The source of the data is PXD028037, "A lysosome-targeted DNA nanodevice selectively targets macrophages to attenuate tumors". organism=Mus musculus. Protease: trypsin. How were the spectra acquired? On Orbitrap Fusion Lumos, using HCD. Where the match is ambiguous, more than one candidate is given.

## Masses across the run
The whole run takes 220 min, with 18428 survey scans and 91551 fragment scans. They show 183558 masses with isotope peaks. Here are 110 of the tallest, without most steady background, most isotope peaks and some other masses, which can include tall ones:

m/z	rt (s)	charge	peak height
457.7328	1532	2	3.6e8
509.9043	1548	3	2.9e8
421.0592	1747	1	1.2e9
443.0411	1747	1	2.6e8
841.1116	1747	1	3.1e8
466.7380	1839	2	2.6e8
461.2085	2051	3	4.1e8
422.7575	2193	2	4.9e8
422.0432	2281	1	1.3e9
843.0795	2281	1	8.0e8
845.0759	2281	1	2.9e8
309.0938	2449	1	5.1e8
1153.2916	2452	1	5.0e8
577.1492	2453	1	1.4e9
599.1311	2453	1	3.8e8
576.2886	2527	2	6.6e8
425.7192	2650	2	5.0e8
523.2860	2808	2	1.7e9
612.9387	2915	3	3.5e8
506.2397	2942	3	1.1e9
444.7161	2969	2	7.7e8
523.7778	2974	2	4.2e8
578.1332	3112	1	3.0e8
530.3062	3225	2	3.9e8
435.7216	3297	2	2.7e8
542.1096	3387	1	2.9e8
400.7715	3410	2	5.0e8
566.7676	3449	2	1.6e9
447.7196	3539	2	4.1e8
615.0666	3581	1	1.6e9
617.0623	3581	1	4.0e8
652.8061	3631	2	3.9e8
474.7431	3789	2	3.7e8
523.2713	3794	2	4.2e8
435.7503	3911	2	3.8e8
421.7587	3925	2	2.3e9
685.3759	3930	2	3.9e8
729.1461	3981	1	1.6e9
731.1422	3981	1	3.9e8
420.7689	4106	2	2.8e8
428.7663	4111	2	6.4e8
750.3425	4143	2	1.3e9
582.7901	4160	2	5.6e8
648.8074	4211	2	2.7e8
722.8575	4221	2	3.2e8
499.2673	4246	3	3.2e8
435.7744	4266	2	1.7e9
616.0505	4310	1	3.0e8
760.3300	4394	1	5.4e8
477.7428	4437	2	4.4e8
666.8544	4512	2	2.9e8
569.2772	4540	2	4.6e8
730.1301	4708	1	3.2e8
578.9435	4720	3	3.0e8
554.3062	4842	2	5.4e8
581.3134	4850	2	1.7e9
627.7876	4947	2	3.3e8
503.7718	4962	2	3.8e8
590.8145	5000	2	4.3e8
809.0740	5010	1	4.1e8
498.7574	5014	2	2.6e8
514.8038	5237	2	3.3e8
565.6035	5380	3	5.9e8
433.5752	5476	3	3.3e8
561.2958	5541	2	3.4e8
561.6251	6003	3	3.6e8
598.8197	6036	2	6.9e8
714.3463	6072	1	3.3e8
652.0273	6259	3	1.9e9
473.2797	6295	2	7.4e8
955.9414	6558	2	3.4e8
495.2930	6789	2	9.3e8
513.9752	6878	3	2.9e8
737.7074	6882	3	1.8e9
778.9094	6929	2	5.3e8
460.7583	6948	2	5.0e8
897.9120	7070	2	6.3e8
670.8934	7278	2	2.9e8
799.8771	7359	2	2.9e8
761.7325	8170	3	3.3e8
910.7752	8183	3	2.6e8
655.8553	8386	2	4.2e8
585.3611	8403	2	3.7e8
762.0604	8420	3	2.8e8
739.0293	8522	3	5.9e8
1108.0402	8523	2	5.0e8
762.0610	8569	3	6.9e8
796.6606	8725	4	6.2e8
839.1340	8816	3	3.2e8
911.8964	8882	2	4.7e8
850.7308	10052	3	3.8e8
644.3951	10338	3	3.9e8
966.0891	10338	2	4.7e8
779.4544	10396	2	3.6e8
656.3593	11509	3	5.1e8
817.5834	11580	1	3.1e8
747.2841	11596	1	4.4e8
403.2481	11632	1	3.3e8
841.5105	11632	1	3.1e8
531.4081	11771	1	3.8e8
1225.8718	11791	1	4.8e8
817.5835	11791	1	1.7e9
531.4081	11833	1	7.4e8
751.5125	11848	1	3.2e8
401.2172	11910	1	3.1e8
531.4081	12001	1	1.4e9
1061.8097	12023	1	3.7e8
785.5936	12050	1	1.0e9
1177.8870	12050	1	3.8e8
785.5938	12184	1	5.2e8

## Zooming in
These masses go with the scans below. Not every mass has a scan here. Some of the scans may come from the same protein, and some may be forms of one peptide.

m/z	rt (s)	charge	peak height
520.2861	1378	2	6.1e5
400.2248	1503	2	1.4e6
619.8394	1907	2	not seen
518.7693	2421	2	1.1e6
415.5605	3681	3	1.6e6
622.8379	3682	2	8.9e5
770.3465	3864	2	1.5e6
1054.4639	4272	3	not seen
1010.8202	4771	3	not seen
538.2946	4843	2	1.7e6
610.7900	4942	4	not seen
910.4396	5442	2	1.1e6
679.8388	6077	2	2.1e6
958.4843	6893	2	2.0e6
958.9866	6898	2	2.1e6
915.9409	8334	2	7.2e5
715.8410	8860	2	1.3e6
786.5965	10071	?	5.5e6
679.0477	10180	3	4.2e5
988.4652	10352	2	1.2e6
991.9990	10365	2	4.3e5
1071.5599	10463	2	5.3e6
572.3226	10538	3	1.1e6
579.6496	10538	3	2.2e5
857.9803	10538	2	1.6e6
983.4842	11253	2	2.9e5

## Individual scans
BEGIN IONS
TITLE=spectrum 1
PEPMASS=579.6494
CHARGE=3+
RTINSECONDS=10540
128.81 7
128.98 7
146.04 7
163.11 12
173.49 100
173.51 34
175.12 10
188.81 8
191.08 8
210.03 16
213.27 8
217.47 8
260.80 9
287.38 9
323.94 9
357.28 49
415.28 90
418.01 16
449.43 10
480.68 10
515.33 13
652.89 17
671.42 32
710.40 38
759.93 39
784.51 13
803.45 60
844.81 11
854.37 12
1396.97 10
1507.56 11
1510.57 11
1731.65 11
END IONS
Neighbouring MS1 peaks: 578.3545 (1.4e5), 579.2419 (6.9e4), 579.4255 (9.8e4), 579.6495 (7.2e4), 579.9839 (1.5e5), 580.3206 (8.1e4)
Peptide call: MSVDNLATVIGVNLIR, carrying a sodium ion in place of a proton (+21.982 Da) at an undetermined site
Chance of being right: 0.90
What each peak is: {"175.12": "y1", "515.33": "y4", "671.42": "y6", "784.51": "y7", "710.40": "y13++", "759.93": "y14++", "803.45": "y15++", "854.37": "b8", "191.08": "a2"}

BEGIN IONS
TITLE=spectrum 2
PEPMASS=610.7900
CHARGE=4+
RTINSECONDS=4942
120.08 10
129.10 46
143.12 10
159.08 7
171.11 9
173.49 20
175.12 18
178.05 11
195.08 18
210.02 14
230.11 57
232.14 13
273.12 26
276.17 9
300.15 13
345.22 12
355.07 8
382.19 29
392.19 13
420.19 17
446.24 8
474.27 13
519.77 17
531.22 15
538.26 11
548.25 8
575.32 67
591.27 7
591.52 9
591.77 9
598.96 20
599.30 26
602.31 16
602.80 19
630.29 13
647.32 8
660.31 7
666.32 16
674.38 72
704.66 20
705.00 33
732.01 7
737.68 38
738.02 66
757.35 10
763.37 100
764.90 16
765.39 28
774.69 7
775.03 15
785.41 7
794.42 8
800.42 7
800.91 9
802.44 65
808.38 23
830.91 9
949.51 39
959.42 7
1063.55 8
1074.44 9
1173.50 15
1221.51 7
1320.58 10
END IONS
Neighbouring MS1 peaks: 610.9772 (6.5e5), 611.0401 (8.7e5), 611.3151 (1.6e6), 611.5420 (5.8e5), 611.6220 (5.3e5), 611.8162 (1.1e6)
Peptide call: TQVDSDLRNEEDFKPQTFDR
Chance of being right: 0.90
What each peak is: {"175.12": "y1", "538.26": "y4", "666.32": "y5", "763.37": "y6", "382.19": "y6++", "446.24": "y7++", "519.77": "y8++", "598.96": "y14+++", "704.66": "y17+++", "737.68": "y18+++", "230.11": "b2", "273.12": "y2-NH3", "420.19": "y3-NH3", "120.08": "immonium F", "599.30": "y14+++ 13C", "705.00": "y17+++ 13C", "738.02": "y18+++ 13C"}
Looks chimeric with: TGNFQVTELGR, 2+, precursor 611.32. Ions: b2 159.08, y2 232.14, y3 345.22, y4 474.27, b5 548.25, y5 575.32, y6 674.38, y7 802.44, y8 949.51, y9 1063.55

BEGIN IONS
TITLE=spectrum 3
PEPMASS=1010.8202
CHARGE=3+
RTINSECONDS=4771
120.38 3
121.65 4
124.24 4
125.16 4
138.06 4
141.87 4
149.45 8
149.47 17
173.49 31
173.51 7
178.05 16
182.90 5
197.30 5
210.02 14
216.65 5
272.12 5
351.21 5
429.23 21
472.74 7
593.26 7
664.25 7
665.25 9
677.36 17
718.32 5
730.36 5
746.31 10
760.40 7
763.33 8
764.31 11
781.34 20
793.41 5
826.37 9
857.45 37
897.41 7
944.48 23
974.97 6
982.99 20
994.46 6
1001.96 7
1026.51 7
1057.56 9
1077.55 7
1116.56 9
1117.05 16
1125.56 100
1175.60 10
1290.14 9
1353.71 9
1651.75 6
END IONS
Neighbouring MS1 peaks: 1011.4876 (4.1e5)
Peptide call: TSTYDNVPTSPQSQGNPAGALSPPASDSKR
Chance of being right: 0.90
What each peak is: {"760.40": "y7", "857.45": "y8", "429.23": "y8++", "944.48": "y9", "472.74": "y9++", "1057.56": "y10", "1353.71": "y14", "677.36": "y14++", "982.99": "y20++", "1026.51": "y21++", "1125.56": "y23++", "781.34": "b7", "1116.56": "y23-H2O++", "1117.05": "y23-NH3++", "272.12": "b3-H2O", "763.33": "b7-H2O", "764.31": "b7-NH3"}

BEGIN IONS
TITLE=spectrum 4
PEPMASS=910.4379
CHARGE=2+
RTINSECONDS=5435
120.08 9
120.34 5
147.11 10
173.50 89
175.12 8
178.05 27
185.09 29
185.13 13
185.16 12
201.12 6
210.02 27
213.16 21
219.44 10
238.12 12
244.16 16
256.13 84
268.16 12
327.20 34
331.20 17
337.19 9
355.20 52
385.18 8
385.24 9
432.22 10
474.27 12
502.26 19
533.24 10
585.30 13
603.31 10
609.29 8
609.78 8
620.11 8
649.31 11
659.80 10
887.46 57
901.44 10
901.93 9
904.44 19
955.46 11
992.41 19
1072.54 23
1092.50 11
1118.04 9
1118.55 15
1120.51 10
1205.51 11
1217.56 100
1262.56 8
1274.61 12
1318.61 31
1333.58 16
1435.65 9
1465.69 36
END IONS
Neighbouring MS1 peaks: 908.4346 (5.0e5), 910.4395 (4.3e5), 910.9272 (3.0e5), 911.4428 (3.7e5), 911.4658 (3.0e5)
Peptide call: SPAVFTPTDEETIQER
Chance of being right: 0.99
What each peak is: {"175.12": "y1", "432.22": "y3", "904.44": "y7", "1120.51": "y9", "1217.56": "y10", "609.29": "y10++", "1318.61": "y11", "659.80": "y11++", "1465.69": "y12", "185.09": "b2", "256.13": "b3", "355.20": "b4", "502.26": "b5", "603.31": "b6", "238.12": "b3-H2O", "337.19": "b4-H2O", "585.30": "b6-H2O", "327.20": "a4", "474.27": "a5", "901.44": "p-H2O++", "901.93": "p-NH3++", "268.16": "int PAV", "120.08": "immonium F"}

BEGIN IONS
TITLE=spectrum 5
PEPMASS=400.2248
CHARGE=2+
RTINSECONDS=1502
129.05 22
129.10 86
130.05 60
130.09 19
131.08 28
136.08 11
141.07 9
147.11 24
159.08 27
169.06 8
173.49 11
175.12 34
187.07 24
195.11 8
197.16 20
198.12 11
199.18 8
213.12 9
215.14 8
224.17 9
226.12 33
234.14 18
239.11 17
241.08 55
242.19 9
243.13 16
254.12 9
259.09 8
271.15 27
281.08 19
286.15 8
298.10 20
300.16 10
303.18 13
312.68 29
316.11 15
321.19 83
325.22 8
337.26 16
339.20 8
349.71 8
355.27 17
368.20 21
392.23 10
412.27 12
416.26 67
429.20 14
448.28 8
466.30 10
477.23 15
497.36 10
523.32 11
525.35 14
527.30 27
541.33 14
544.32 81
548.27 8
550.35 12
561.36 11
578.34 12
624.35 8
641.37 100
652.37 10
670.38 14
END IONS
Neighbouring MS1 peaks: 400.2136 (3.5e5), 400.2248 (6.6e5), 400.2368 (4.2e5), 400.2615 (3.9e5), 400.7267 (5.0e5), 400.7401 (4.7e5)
Peptide call: GTPQIQR
Chance of being right: 0.99
What each peak is: {"175.12": "y1", "303.18": "y2", "416.26": "y3", "544.32": "y4", "641.37": "y5", "321.19": "y5++", "159.08": "b2", "286.15": "y2-NH3", "527.30": "y4-NH3", "624.35": "y5-NH3", "312.68": "y5-NH3++", "141.07": "b2-H2O", "131.08": "a2", "339.20": "int PQI"}

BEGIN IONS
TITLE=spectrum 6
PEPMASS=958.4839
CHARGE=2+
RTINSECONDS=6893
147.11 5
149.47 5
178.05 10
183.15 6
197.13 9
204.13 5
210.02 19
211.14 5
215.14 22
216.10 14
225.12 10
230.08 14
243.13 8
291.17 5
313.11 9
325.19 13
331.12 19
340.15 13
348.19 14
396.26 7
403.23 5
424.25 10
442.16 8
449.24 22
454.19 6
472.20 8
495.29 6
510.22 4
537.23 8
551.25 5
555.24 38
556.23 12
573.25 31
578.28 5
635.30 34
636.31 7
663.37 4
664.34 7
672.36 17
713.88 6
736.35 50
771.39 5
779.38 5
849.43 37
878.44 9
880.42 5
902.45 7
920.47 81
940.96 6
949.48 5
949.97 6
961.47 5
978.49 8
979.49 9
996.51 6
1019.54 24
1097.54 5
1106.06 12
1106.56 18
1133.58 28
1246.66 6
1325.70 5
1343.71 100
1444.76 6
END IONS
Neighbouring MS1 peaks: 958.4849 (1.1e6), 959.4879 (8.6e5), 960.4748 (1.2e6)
Peptide call: EIDNTPLNVALTGETGSGK
Chance of being right: 0.99
What each peak is: {"147.11": "y1", "204.13": "y2", "291.17": "y3", "348.19": "y4", "449.24": "y5", "578.28": "y6", "635.30": "y7", "736.35": "y8", "849.43": "y9", "920.47": "y10", "1019.54": "y11", "1133.58": "y12", "1246.66": "y13", "1343.71": "y14", "672.36": "y14++", "1444.76": "y15", "243.13": "b2", "472.20": "b4", "573.25": "b5", "902.45": "y10-H2O", "1325.70": "y14-H2O", "713.88": "y15-H2O++", "771.39": "y16-NH3++", "225.12": "b2-H2O", "340.15": "b3-H2O", "454.19": "b4-H2O", "555.24": "b5-H2O", "978.49": "b9-H2O", "215.14": "a2", "949.48": "p-H2O++", "949.97": "p-NH3++", "183.15": "int PL-CO", "211.14": "int PL", "216.10": "int NT", "230.08": "int DN", "313.11": "int DNT-H2O", "325.19": "int PLN", "331.12": "int DNT", "424.25": "int PLNV", "495.29": "int PLNVA", "979.49": "b9-H2O 13C"}

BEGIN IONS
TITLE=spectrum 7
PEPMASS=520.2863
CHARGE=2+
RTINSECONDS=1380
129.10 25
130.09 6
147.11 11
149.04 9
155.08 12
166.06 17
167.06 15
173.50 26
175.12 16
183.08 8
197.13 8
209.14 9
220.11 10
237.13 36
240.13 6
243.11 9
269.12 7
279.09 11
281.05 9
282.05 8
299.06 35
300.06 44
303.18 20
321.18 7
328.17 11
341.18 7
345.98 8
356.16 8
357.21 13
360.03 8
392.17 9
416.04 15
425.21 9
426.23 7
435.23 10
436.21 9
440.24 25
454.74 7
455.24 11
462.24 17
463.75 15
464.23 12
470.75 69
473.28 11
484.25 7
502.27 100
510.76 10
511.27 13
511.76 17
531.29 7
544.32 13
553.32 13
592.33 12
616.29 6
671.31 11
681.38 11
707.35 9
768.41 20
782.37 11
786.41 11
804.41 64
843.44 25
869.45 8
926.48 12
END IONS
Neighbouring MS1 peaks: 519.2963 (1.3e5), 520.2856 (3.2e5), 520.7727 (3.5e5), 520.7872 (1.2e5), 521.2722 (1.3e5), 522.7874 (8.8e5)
Peptide call: LGTSQLHQR
Chance of being right: 0.99
What each peak is: {"175.12": "y1", "303.18": "y2", "440.24": "y3", "553.32": "y4", "681.38": "y5", "768.41": "y6", "869.45": "y7", "435.23": "y7++", "926.48": "y8", "463.75": "y8++", "426.23": "y7-H2O++", "454.74": "y8-H2O++", "455.24": "y8-NH3++", "341.18": "b4-H2O", "511.76": "p-NH3++"}

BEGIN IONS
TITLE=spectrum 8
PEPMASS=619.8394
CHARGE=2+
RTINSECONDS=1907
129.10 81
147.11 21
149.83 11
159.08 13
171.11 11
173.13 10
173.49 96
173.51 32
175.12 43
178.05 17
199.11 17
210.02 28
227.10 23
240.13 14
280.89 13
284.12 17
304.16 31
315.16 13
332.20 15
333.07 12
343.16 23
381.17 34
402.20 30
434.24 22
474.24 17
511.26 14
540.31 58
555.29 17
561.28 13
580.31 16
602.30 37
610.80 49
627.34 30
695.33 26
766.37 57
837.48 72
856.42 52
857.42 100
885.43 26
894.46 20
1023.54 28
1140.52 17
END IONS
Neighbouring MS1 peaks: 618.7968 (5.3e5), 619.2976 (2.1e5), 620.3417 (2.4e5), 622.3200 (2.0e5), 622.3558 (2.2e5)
Peptide call: SKDAPISPPAQK
Chance of being right: 0.90
What each peak is: {"147.11": "y1", "540.31": "y5", "627.34": "y6", "837.48": "y8", "1023.54": "y10", "402.20": "b4", "129.10": "y1-H2O", "199.11": "b2-NH3", "284.12": "int DAP", "315.16": "int KDA"}

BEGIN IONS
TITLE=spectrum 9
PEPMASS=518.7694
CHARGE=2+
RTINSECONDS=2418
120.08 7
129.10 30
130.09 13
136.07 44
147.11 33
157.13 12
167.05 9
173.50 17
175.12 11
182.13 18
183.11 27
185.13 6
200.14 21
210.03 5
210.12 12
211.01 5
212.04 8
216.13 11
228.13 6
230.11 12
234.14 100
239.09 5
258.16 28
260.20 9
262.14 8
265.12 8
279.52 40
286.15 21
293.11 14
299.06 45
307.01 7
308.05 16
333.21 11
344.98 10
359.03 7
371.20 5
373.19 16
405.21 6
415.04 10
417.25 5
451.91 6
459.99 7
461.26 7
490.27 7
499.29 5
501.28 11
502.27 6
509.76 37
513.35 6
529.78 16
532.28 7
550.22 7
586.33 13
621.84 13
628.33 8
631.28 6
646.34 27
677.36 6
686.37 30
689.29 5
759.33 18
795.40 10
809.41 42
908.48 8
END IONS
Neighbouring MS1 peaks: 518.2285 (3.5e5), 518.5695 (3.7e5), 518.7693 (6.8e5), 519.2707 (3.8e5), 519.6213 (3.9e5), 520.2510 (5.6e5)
Peptide call: QVYEEQIK
Chance of being right: 0.99
What each peak is: {"147.11": "y1", "260.20": "y2", "646.34": "y5", "809.41": "y6", "405.21": "y6++", "908.48": "y7", "228.13": "b2", "129.10": "y1-H2O", "130.09": "y1-NH3", "499.29": "y4-H2O", "628.33": "y5-H2O", "210.12": "b2-H2O", "373.19": "b3-H2O", "631.28": "b5-H2O", "759.33": "b6-H2O", "200.14": "a2", "509.76": "p-H2O++", "550.22": "int YEEQ", "136.07": "immonium Y"}

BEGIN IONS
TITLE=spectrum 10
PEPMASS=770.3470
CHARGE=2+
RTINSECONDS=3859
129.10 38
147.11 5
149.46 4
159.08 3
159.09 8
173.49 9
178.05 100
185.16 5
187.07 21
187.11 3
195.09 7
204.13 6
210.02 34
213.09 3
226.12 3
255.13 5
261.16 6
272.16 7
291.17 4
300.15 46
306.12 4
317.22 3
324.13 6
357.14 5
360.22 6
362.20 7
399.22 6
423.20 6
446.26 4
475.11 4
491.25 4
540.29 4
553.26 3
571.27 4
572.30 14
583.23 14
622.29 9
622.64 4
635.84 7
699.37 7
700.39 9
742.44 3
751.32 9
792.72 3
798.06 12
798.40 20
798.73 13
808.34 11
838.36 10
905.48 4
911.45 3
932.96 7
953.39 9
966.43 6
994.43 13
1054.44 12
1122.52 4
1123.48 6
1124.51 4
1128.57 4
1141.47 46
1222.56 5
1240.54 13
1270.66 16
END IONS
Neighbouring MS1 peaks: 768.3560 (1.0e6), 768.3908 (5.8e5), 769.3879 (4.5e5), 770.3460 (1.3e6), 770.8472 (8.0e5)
Peptide call: DALVSTDSEMEAGSK
Chance of being right: 0.98
What each peak is: {"147.11": "y1", "291.17": "y3", "362.20": "y4", "491.25": "y5", "622.29": "y6", "751.32": "y7", "838.36": "y8", "953.39": "y9", "1054.44": "y10", "1141.47": "y11", "1240.54": "y12", "187.07": "b2", "300.15": "b3", "399.22": "b4", "129.10": "y1-H2O", "159.08": "a2", "272.16": "a3"}

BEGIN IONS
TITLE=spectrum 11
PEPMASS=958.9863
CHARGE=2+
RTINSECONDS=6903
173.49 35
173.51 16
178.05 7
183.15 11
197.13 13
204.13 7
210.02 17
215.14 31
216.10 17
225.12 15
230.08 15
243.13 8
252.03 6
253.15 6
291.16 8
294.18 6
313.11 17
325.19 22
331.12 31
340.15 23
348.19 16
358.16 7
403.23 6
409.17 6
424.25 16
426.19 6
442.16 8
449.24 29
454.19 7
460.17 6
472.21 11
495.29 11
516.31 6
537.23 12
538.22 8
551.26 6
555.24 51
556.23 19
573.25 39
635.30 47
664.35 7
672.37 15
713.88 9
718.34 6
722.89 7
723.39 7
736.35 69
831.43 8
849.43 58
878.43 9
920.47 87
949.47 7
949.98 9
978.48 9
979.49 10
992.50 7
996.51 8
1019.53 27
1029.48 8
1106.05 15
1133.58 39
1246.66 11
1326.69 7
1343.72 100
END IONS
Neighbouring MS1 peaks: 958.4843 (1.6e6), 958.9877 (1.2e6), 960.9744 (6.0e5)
Peptide call: EIDNTPLNVALTGETGSGK via the M+1 peak
Chance of being right: 0.99
What each peak is: {"204.13": "y2", "291.16": "y3", "348.19": "y4", "449.24": "y5", "635.30": "y7", "736.35": "y8", "849.43": "y9", "920.47": "y10", "1019.53": "y11", "1133.58": "y12", "1246.66": "y13", "1343.72": "y14", "672.37": "y14++", "722.89": "y15++", "243.13": "b2", "358.16": "b3", "472.21": "b4", "573.25": "b5", "996.51": "b9", "718.34": "y8-H2O", "831.43": "y9-H2O", "1326.69": "y14-NH3", "713.88": "y15-H2O++", "225.12": "b2-H2O", "340.15": "b3-H2O", "454.19": "b4-H2O", "555.24": "b5-H2O", "556.23": "b5-NH3", "978.48": "b9-H2O", "215.14": "a2", "949.47": "p-H2O++", "949.98": "p-NH3++", "216.10": "int NT", "230.08": "int DN", "313.11": "int DNT-H2O", "325.19": "int PLN", "331.12": "int DNT", "424.25": "int PLNV", "495.29": "int PLNVA", "723.39": "y15++ 13C", "979.49": "b9-H2O 13C"}

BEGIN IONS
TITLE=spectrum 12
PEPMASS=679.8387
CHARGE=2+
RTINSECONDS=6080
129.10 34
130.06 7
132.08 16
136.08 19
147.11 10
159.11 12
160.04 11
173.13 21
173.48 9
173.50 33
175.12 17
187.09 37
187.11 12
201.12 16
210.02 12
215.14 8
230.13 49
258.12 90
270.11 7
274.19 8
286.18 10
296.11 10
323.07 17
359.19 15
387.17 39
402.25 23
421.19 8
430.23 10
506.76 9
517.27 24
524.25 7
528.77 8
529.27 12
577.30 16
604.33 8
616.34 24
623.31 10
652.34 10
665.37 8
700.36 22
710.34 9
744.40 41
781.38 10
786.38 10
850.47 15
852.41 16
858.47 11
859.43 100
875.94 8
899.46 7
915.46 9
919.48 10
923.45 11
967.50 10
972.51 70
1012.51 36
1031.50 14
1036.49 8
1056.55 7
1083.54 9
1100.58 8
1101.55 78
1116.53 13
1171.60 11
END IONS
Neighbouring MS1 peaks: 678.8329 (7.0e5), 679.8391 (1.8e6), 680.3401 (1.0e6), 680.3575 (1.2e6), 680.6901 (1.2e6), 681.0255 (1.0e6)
Peptide call: AWEIDQVDQVR
Chance of being right: 0.99
What each peak is: {"175.12": "y1", "274.19": "y2", "402.25": "y3", "517.27": "y4", "616.34": "y5", "744.40": "y6", "859.43": "y7", "972.51": "y8", "1101.55": "y9", "258.12": "b2", "387.17": "b3", "1083.54": "y9-H2O", "230.13": "a2"}
Looks chimeric with: GEHSIVYLKPSYAFGSVGK, 3+, precursor 680.36. Ions: y1 147.11, b5 524.25, b6 623.31, y7 665.37, b7 786.38, b8 899.46, y9 915.46, y10 1012.51

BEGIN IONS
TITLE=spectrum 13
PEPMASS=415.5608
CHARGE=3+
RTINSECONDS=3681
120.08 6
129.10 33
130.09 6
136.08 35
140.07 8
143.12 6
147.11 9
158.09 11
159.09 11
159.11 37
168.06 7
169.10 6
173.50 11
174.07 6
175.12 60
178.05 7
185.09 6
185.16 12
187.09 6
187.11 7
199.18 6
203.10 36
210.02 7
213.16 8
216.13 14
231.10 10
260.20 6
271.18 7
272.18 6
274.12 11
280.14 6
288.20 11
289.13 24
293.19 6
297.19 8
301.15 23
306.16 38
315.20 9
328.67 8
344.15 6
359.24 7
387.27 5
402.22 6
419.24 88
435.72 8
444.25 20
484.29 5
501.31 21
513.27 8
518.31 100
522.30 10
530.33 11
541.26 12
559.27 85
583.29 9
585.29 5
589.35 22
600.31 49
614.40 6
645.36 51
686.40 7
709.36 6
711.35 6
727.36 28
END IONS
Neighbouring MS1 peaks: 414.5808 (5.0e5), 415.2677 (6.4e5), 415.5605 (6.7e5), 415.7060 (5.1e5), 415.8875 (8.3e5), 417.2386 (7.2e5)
Peptide call: SKVEDPAVIMR
Chance of being right: 0.99
What each peak is: {"175.12": "y1", "306.16": "y2", "419.24": "y3", "518.31": "y4", "589.35": "y5", "686.40": "y6", "216.13": "b2", "315.20": "b3", "444.25": "b4", "559.27": "b5", "280.14": "b5++", "328.67": "b6++", "727.36": "b7", "158.09": "y1-NH3", "289.13": "y2-NH3", "402.22": "y3-NH3", "297.19": "b3-H2O", "541.26": "b5-H2O", "709.36": "b7-H2O", "169.10": "int PA", "185.16": "int VI-CO", "213.16": "int VI", "344.15": "int VED"}

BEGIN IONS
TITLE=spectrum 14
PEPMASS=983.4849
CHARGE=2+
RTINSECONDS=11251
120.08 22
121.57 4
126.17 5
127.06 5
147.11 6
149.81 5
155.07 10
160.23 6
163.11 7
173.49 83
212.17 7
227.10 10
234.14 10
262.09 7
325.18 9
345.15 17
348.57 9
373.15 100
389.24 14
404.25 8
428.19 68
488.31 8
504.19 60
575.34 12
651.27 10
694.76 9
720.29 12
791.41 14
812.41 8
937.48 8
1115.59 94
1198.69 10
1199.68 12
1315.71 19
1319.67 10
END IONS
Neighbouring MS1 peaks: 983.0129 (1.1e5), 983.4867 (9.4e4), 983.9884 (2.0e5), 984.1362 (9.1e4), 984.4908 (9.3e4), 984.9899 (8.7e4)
Peptide call: (pyro)-QNFMFSLPNITDSVIEK
Chance of being right: 0.99
What each peak is: {"147.11": "y1", "389.24": "y3", "488.31": "y4", "575.34": "y5", "791.41": "y7", "1115.59": "y10", "1315.71": "y12", "373.15": "b3", "504.19": "b4", "651.27": "b5", "720.29": "b6-H2O", "345.15": "a3", "325.18": "int LPN", "120.08": "immonium F"}

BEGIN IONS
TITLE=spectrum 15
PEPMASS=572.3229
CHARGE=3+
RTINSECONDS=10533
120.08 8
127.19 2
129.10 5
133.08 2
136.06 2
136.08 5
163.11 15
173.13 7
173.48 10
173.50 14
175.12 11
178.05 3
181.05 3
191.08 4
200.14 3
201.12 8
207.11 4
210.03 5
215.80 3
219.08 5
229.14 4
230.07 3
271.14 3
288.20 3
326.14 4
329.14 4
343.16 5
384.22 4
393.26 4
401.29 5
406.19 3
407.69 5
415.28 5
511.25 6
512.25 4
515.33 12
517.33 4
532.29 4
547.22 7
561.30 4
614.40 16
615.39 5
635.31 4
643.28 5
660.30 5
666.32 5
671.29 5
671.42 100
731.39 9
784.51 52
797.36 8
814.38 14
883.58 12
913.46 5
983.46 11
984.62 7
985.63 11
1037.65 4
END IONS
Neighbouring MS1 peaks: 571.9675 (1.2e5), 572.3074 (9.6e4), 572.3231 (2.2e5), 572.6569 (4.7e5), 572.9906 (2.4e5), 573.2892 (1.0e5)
Compared with scan 1, this peptide measures about 21.98 Da lighter. Shared peaks include that scan's y1, y4, y6 and y7.
Peptide call: MSVDNLATVIGVNLIR
Chance of being right: 0.99
What each peak is: {"175.12": "y1", "288.20": "y2", "401.29": "y3", "515.33": "y4", "614.40": "y5", "671.42": "y6", "784.51": "y7", "883.58": "y8", "984.62": "y9", "219.08": "b2", "547.22": "b5", "660.30": "b6", "1037.65": "y10-H2O", "643.28": "b6-NH3", "814.38": "b8-H2O", "913.46": "b9-H2O", "191.08": "a2", "173.13": "int TV-CO", "201.12": "int TV", "271.14": "int GVN", "329.14": "int VDN", "343.16": "int DNL", "384.22": "int IGVN"}

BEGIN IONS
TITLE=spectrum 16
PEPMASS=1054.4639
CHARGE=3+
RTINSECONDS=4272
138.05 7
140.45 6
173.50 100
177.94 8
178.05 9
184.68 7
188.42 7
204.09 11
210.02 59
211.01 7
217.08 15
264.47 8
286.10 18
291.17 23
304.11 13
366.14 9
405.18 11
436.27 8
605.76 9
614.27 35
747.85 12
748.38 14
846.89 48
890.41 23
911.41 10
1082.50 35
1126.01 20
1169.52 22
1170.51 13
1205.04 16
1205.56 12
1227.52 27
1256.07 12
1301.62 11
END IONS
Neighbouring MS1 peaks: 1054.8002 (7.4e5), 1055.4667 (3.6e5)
Peptide call: TDSFSNTASSPDATSPTGPLPSDQHQEDSGK
Chance of being right: 0.90
What each peak is: {"291.17": "y3", "1227.52": "y11", "614.27": "y11++", "747.85": "y14++", "846.89": "y16++", "890.41": "y17++", "1082.50": "y21++", "1126.01": "y22++", "1169.52": "y23++", "1205.04": "y24++", "217.08": "b2", "304.11": "b3", "286.10": "b3-H2O"}

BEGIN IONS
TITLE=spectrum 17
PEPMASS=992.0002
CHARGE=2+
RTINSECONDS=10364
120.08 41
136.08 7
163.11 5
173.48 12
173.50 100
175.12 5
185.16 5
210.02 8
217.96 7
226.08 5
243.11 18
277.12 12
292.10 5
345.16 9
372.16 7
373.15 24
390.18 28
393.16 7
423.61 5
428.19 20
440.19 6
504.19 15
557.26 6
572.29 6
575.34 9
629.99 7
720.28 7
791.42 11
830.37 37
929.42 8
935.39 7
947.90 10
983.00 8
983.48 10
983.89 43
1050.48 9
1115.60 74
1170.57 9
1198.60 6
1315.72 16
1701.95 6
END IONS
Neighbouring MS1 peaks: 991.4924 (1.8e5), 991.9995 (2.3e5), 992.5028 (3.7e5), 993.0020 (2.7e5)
Compared with scan 14, this peptide measures about 17.03 Da heavier. Shared peaks include scan 14's y5, y7, y10 and y12. Moved by the same mass: that scan's b3 to 390.18.
Peptide call: QNFMFSLPNITDSVIEK
Chance of being right: 0.90
What each peak is: {"575.34": "y5", "791.42": "y7", "1115.60": "y10", "1315.72": "y12", "243.11": "b2", "390.18": "b3", "226.08": "b2-NH3", "372.16": "b3-H2O", "373.15": "b3-NH3", "504.19": "b4-NH3", "983.00": "p-H2O++", "983.48": "p-NH3++", "393.16": "int NFM", "120.08": "immonium F"}

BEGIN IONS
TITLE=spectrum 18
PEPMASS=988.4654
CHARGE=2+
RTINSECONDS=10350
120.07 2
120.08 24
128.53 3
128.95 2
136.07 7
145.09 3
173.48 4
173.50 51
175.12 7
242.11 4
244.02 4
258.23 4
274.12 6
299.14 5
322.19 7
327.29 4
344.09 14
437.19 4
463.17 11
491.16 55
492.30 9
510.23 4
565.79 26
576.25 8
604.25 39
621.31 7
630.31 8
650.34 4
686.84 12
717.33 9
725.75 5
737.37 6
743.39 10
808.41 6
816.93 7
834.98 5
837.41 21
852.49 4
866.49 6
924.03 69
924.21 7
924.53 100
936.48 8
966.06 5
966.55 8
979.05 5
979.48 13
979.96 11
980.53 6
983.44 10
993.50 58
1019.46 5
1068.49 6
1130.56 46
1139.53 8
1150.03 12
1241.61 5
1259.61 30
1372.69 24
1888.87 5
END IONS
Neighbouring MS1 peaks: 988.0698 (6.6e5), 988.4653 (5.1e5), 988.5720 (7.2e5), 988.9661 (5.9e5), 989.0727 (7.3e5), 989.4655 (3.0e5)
Peptide call: C(pyrocam)AEFILEHGVSEEGIFR
Chance of being right: 0.70
Could also be: none of these (0.30)
What each peak is: {"175.12": "y1", "322.19": "y2", "492.30": "y4", "837.41": "y7", "936.48": "y8", "993.50": "y9", "1130.56": "y10", "565.79": "y10++", "1259.61": "y11", "630.31": "y11++", "1372.69": "y12", "686.84": "y12++", "743.39": "y13++", "816.93": "y14++", "344.09": "b3", "491.16": "b4", "604.25": "b5", "717.33": "b6", "983.44": "b8", "1139.53": "b10", "1241.61": "y11-H2O", "621.31": "y11-H2O++", "808.41": "y14-NH3++", "463.17": "a4", "576.25": "a5", "979.96": "p-NH3++", "120.08": "immonium F"}

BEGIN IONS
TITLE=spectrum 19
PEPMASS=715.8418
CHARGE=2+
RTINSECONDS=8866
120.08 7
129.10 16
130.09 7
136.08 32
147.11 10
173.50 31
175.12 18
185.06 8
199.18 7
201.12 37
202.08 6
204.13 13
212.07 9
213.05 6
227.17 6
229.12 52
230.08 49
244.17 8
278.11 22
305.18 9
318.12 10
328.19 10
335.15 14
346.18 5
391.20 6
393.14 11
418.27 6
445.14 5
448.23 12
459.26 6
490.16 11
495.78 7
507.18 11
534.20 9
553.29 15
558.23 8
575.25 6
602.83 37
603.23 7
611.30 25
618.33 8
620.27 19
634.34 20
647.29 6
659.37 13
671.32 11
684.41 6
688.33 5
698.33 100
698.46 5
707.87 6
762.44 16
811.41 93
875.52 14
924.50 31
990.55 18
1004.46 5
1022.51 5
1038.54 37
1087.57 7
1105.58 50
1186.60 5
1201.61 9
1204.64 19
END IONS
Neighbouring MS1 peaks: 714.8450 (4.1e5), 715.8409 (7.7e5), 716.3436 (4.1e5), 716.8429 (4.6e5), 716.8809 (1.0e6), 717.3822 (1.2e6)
Peptide call: DNYNLLSYIC(cam)R
Chance of being right: 0.99
What each peak is: {"175.12": "y1", "335.15": "y2", "448.23": "y3", "611.30": "y4", "698.33": "y5", "811.41": "y6", "924.50": "y7", "1038.54": "y8", "1201.61": "y9", "230.08": "b2", "393.14": "b3", "507.18": "b4", "620.27": "b5", "318.12": "y2-NH3", "212.07": "b2-H2O", "213.05": "b2-NH3", "490.16": "b4-NH3", "603.23": "b5-NH3", "202.08": "a2", "199.18": "int LL-CO", "201.12": "int LS", "227.17": "int LL", "278.11": "int NY", "391.20": "int YNL", "136.08": "immonium Y"}

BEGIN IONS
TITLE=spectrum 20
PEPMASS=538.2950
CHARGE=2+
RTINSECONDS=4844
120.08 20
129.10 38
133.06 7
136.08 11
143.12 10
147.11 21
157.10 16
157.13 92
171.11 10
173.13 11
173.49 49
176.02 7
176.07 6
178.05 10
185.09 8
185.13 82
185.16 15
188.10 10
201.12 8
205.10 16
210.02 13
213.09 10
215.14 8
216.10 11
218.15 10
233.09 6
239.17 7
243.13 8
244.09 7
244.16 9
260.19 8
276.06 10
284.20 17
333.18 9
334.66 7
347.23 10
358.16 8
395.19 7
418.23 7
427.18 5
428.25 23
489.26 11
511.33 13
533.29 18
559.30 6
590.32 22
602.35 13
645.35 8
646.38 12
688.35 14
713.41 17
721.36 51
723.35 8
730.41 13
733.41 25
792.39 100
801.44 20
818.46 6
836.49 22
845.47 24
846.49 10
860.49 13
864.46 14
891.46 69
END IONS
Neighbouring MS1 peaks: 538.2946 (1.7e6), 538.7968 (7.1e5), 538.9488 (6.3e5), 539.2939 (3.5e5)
Peptide call: ALVAMNESLK
Chance of being right: 0.99
What each peak is: {"147.11": "y1", "260.19": "y2", "347.23": "y3", "590.32": "y5", "721.36": "y6", "792.39": "y7", "891.46": "y8", "185.13": "b2", "284.20": "b3", "129.10": "y1-H2O", "157.13": "a2", "143.12": "int VA-CO", "171.11": "int VA", "173.13": "int SL-CO", "201.12": "int SL", "216.10": "int NE-CO", "244.09": "int NE"}
Looks chimeric with: IEDLSQQAQLAAAEK, 3+, precursor 538.95. Ions: b2 243.13, b3 358.16, y4 418.23, y5 489.26, y6 602.35, y7 730.41

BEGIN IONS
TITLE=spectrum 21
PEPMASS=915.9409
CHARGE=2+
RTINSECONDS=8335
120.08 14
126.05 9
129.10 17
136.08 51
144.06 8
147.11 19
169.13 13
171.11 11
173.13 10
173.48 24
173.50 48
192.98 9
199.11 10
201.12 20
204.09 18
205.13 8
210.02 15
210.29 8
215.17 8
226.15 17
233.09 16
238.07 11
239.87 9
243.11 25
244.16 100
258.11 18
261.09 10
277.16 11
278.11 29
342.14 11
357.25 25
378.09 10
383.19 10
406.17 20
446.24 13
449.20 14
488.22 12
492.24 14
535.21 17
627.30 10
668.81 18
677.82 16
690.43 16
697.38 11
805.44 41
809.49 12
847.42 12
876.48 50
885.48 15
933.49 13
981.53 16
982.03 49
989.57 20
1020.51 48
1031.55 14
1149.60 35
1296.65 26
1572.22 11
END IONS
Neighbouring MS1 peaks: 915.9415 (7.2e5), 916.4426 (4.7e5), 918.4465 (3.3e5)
Peptide call: YNQEFC(cam)LAN(deam)GYLLPK
Chance of being right: 0.98
What each peak is: {"147.11": "y1", "244.16": "y2", "357.25": "y3", "690.43": "y6", "805.44": "y7", "876.48": "y8", "989.57": "y9", "1149.60": "y10", "1296.65": "y11", "278.11": "b2", "406.17": "b3", "535.21": "b4", "129.10": "y1-H2O", "226.15": "y2-H2O", "261.09": "b2-NH3", "243.11": "int NQ", "258.11": "int QE", "277.16": "int YL", "449.20": "int N(deam)GYL", "120.08": "immonium F", "136.08": "immonium Y"}

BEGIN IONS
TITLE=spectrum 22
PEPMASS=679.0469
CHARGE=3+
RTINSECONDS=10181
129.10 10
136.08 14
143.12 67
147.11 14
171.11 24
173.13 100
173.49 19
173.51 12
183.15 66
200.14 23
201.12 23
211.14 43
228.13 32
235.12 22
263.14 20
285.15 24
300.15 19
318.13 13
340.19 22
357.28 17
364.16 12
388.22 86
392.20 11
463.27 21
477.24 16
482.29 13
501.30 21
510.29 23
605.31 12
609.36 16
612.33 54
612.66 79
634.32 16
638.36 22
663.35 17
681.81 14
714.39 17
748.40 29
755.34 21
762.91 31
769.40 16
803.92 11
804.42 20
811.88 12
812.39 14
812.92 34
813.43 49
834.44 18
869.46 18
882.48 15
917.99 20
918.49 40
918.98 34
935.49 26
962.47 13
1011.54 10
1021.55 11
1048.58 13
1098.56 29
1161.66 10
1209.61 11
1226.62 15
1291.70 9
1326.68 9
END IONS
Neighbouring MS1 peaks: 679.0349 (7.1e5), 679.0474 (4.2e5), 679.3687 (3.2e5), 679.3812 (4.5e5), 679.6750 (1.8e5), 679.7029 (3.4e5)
Peptide call: GINIIPHEIITSIEINMK
Chance of being right: 0.99
What each peak is: {"147.11": "y1", "392.20": "y3", "634.32": "y5", "834.44": "y7", "935.49": "y8", "1048.58": "y9", "1161.66": "y10", "714.39": "y12++", "762.91": "y13++", "171.11": "b2", "285.15": "b3", "129.10": "y1-H2O", "143.12": "a2"}
Looks chimeric with: SIPLEGLVQSELMHLPSGK, 3+, precursor 679.04. Ions: b2 201.12, y4 388.22, y5 501.30, y6 638.36, y7 769.40, y8 882.48, y10 1098.56, y11 1226.62

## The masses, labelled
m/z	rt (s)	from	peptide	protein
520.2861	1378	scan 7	LGTSQLHQR	Ccdc93
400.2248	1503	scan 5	GTPQIQR	Arhgap25
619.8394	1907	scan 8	SKDAPISPPAQK	Arhgap25
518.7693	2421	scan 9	QVYEEQIK	Arhgap25
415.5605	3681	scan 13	SKVEDPAVIMR	Arhgap25
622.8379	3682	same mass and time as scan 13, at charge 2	SKVEDPAVIMR	Arhgap25
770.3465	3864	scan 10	DALVSTDSEMEAGSK	Arhgap25
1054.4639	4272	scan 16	TDSFSNTASSPDATSPTGPLPSDQHQEDSGK	Arhgap25
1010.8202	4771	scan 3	TSTYDNVPTSPQSQGNPAGALSPPASDSKR	Arhgap25
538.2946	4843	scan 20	ALVAMNESLK	Ccdc93
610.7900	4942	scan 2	TQVDSDLRNEEDFKPQTFDR	Iigp1c
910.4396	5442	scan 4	SPAVFTPTDEETIQER	Iigp1c
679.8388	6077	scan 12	AWEIDQVDQVR	Iigp1c
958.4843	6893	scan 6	EIDNTPLNVALTGETGSGK	Iigp1c
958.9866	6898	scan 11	EIDNTPLNVALTGETGSGK via the M+1 peak	Iigp1c
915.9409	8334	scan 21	YNQEFC(cam)LAN(deam)GYLLPK	Iigp1c
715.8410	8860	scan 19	DNYNLLSYIC(cam)R	Arhgap25
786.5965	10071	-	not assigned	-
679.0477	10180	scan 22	GINIIPHEIITSIEINMK	Iigp1c
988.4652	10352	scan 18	C(pyrocam)AEFILEHGVSEEGIFR (uncertain)	Arhgap25, if the peptide is right
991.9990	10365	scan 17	QNFMFSLPNITDSVIEK	Iigp1c
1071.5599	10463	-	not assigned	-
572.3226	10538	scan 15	MSVDNLATVIGVNLIR	Arhgap25
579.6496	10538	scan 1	MSVDNLATVIGVNLIR with a sodium ion in place of a proton (+21.982 Da); the site is not settled	Arhgap25
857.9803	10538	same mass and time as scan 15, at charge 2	MSVDNLATVIGVNLIR	Arhgap25
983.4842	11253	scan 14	(pyro)-QNFMFSLPNITDSVIEK	Iigp1c

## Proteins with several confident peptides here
- Scans 1, 3, 5, 8, 9, 10, 13, 15, 16 and 19: 9 peptides of Rho GTPase-activating protein 25 (Arhgap25, Q8BYW1). These scans cover residues 284-294, 308-341, 357-368, 394-424, 500-544 and 570-577 of its 648 residues. Scan 18 may belong here too.
- Scans 2, 4, 6, 11, 12, 14, 17, 21 and 22: 7 peptides of Interferon inducible GTPase 1C (Iigp1c, Q3UED7). These scans cover residues 29-46, 63-81, 182-201, 256-272, 326-336, 341-356 and 360-374 of its 406 residues.
- Scans 7 and 20: 2 peptides of Coiled-coil domain-containing protein 93 (Ccdc93, Q7TQK5). These scans cover residues 309-317 and 388-397 of its 629 residues.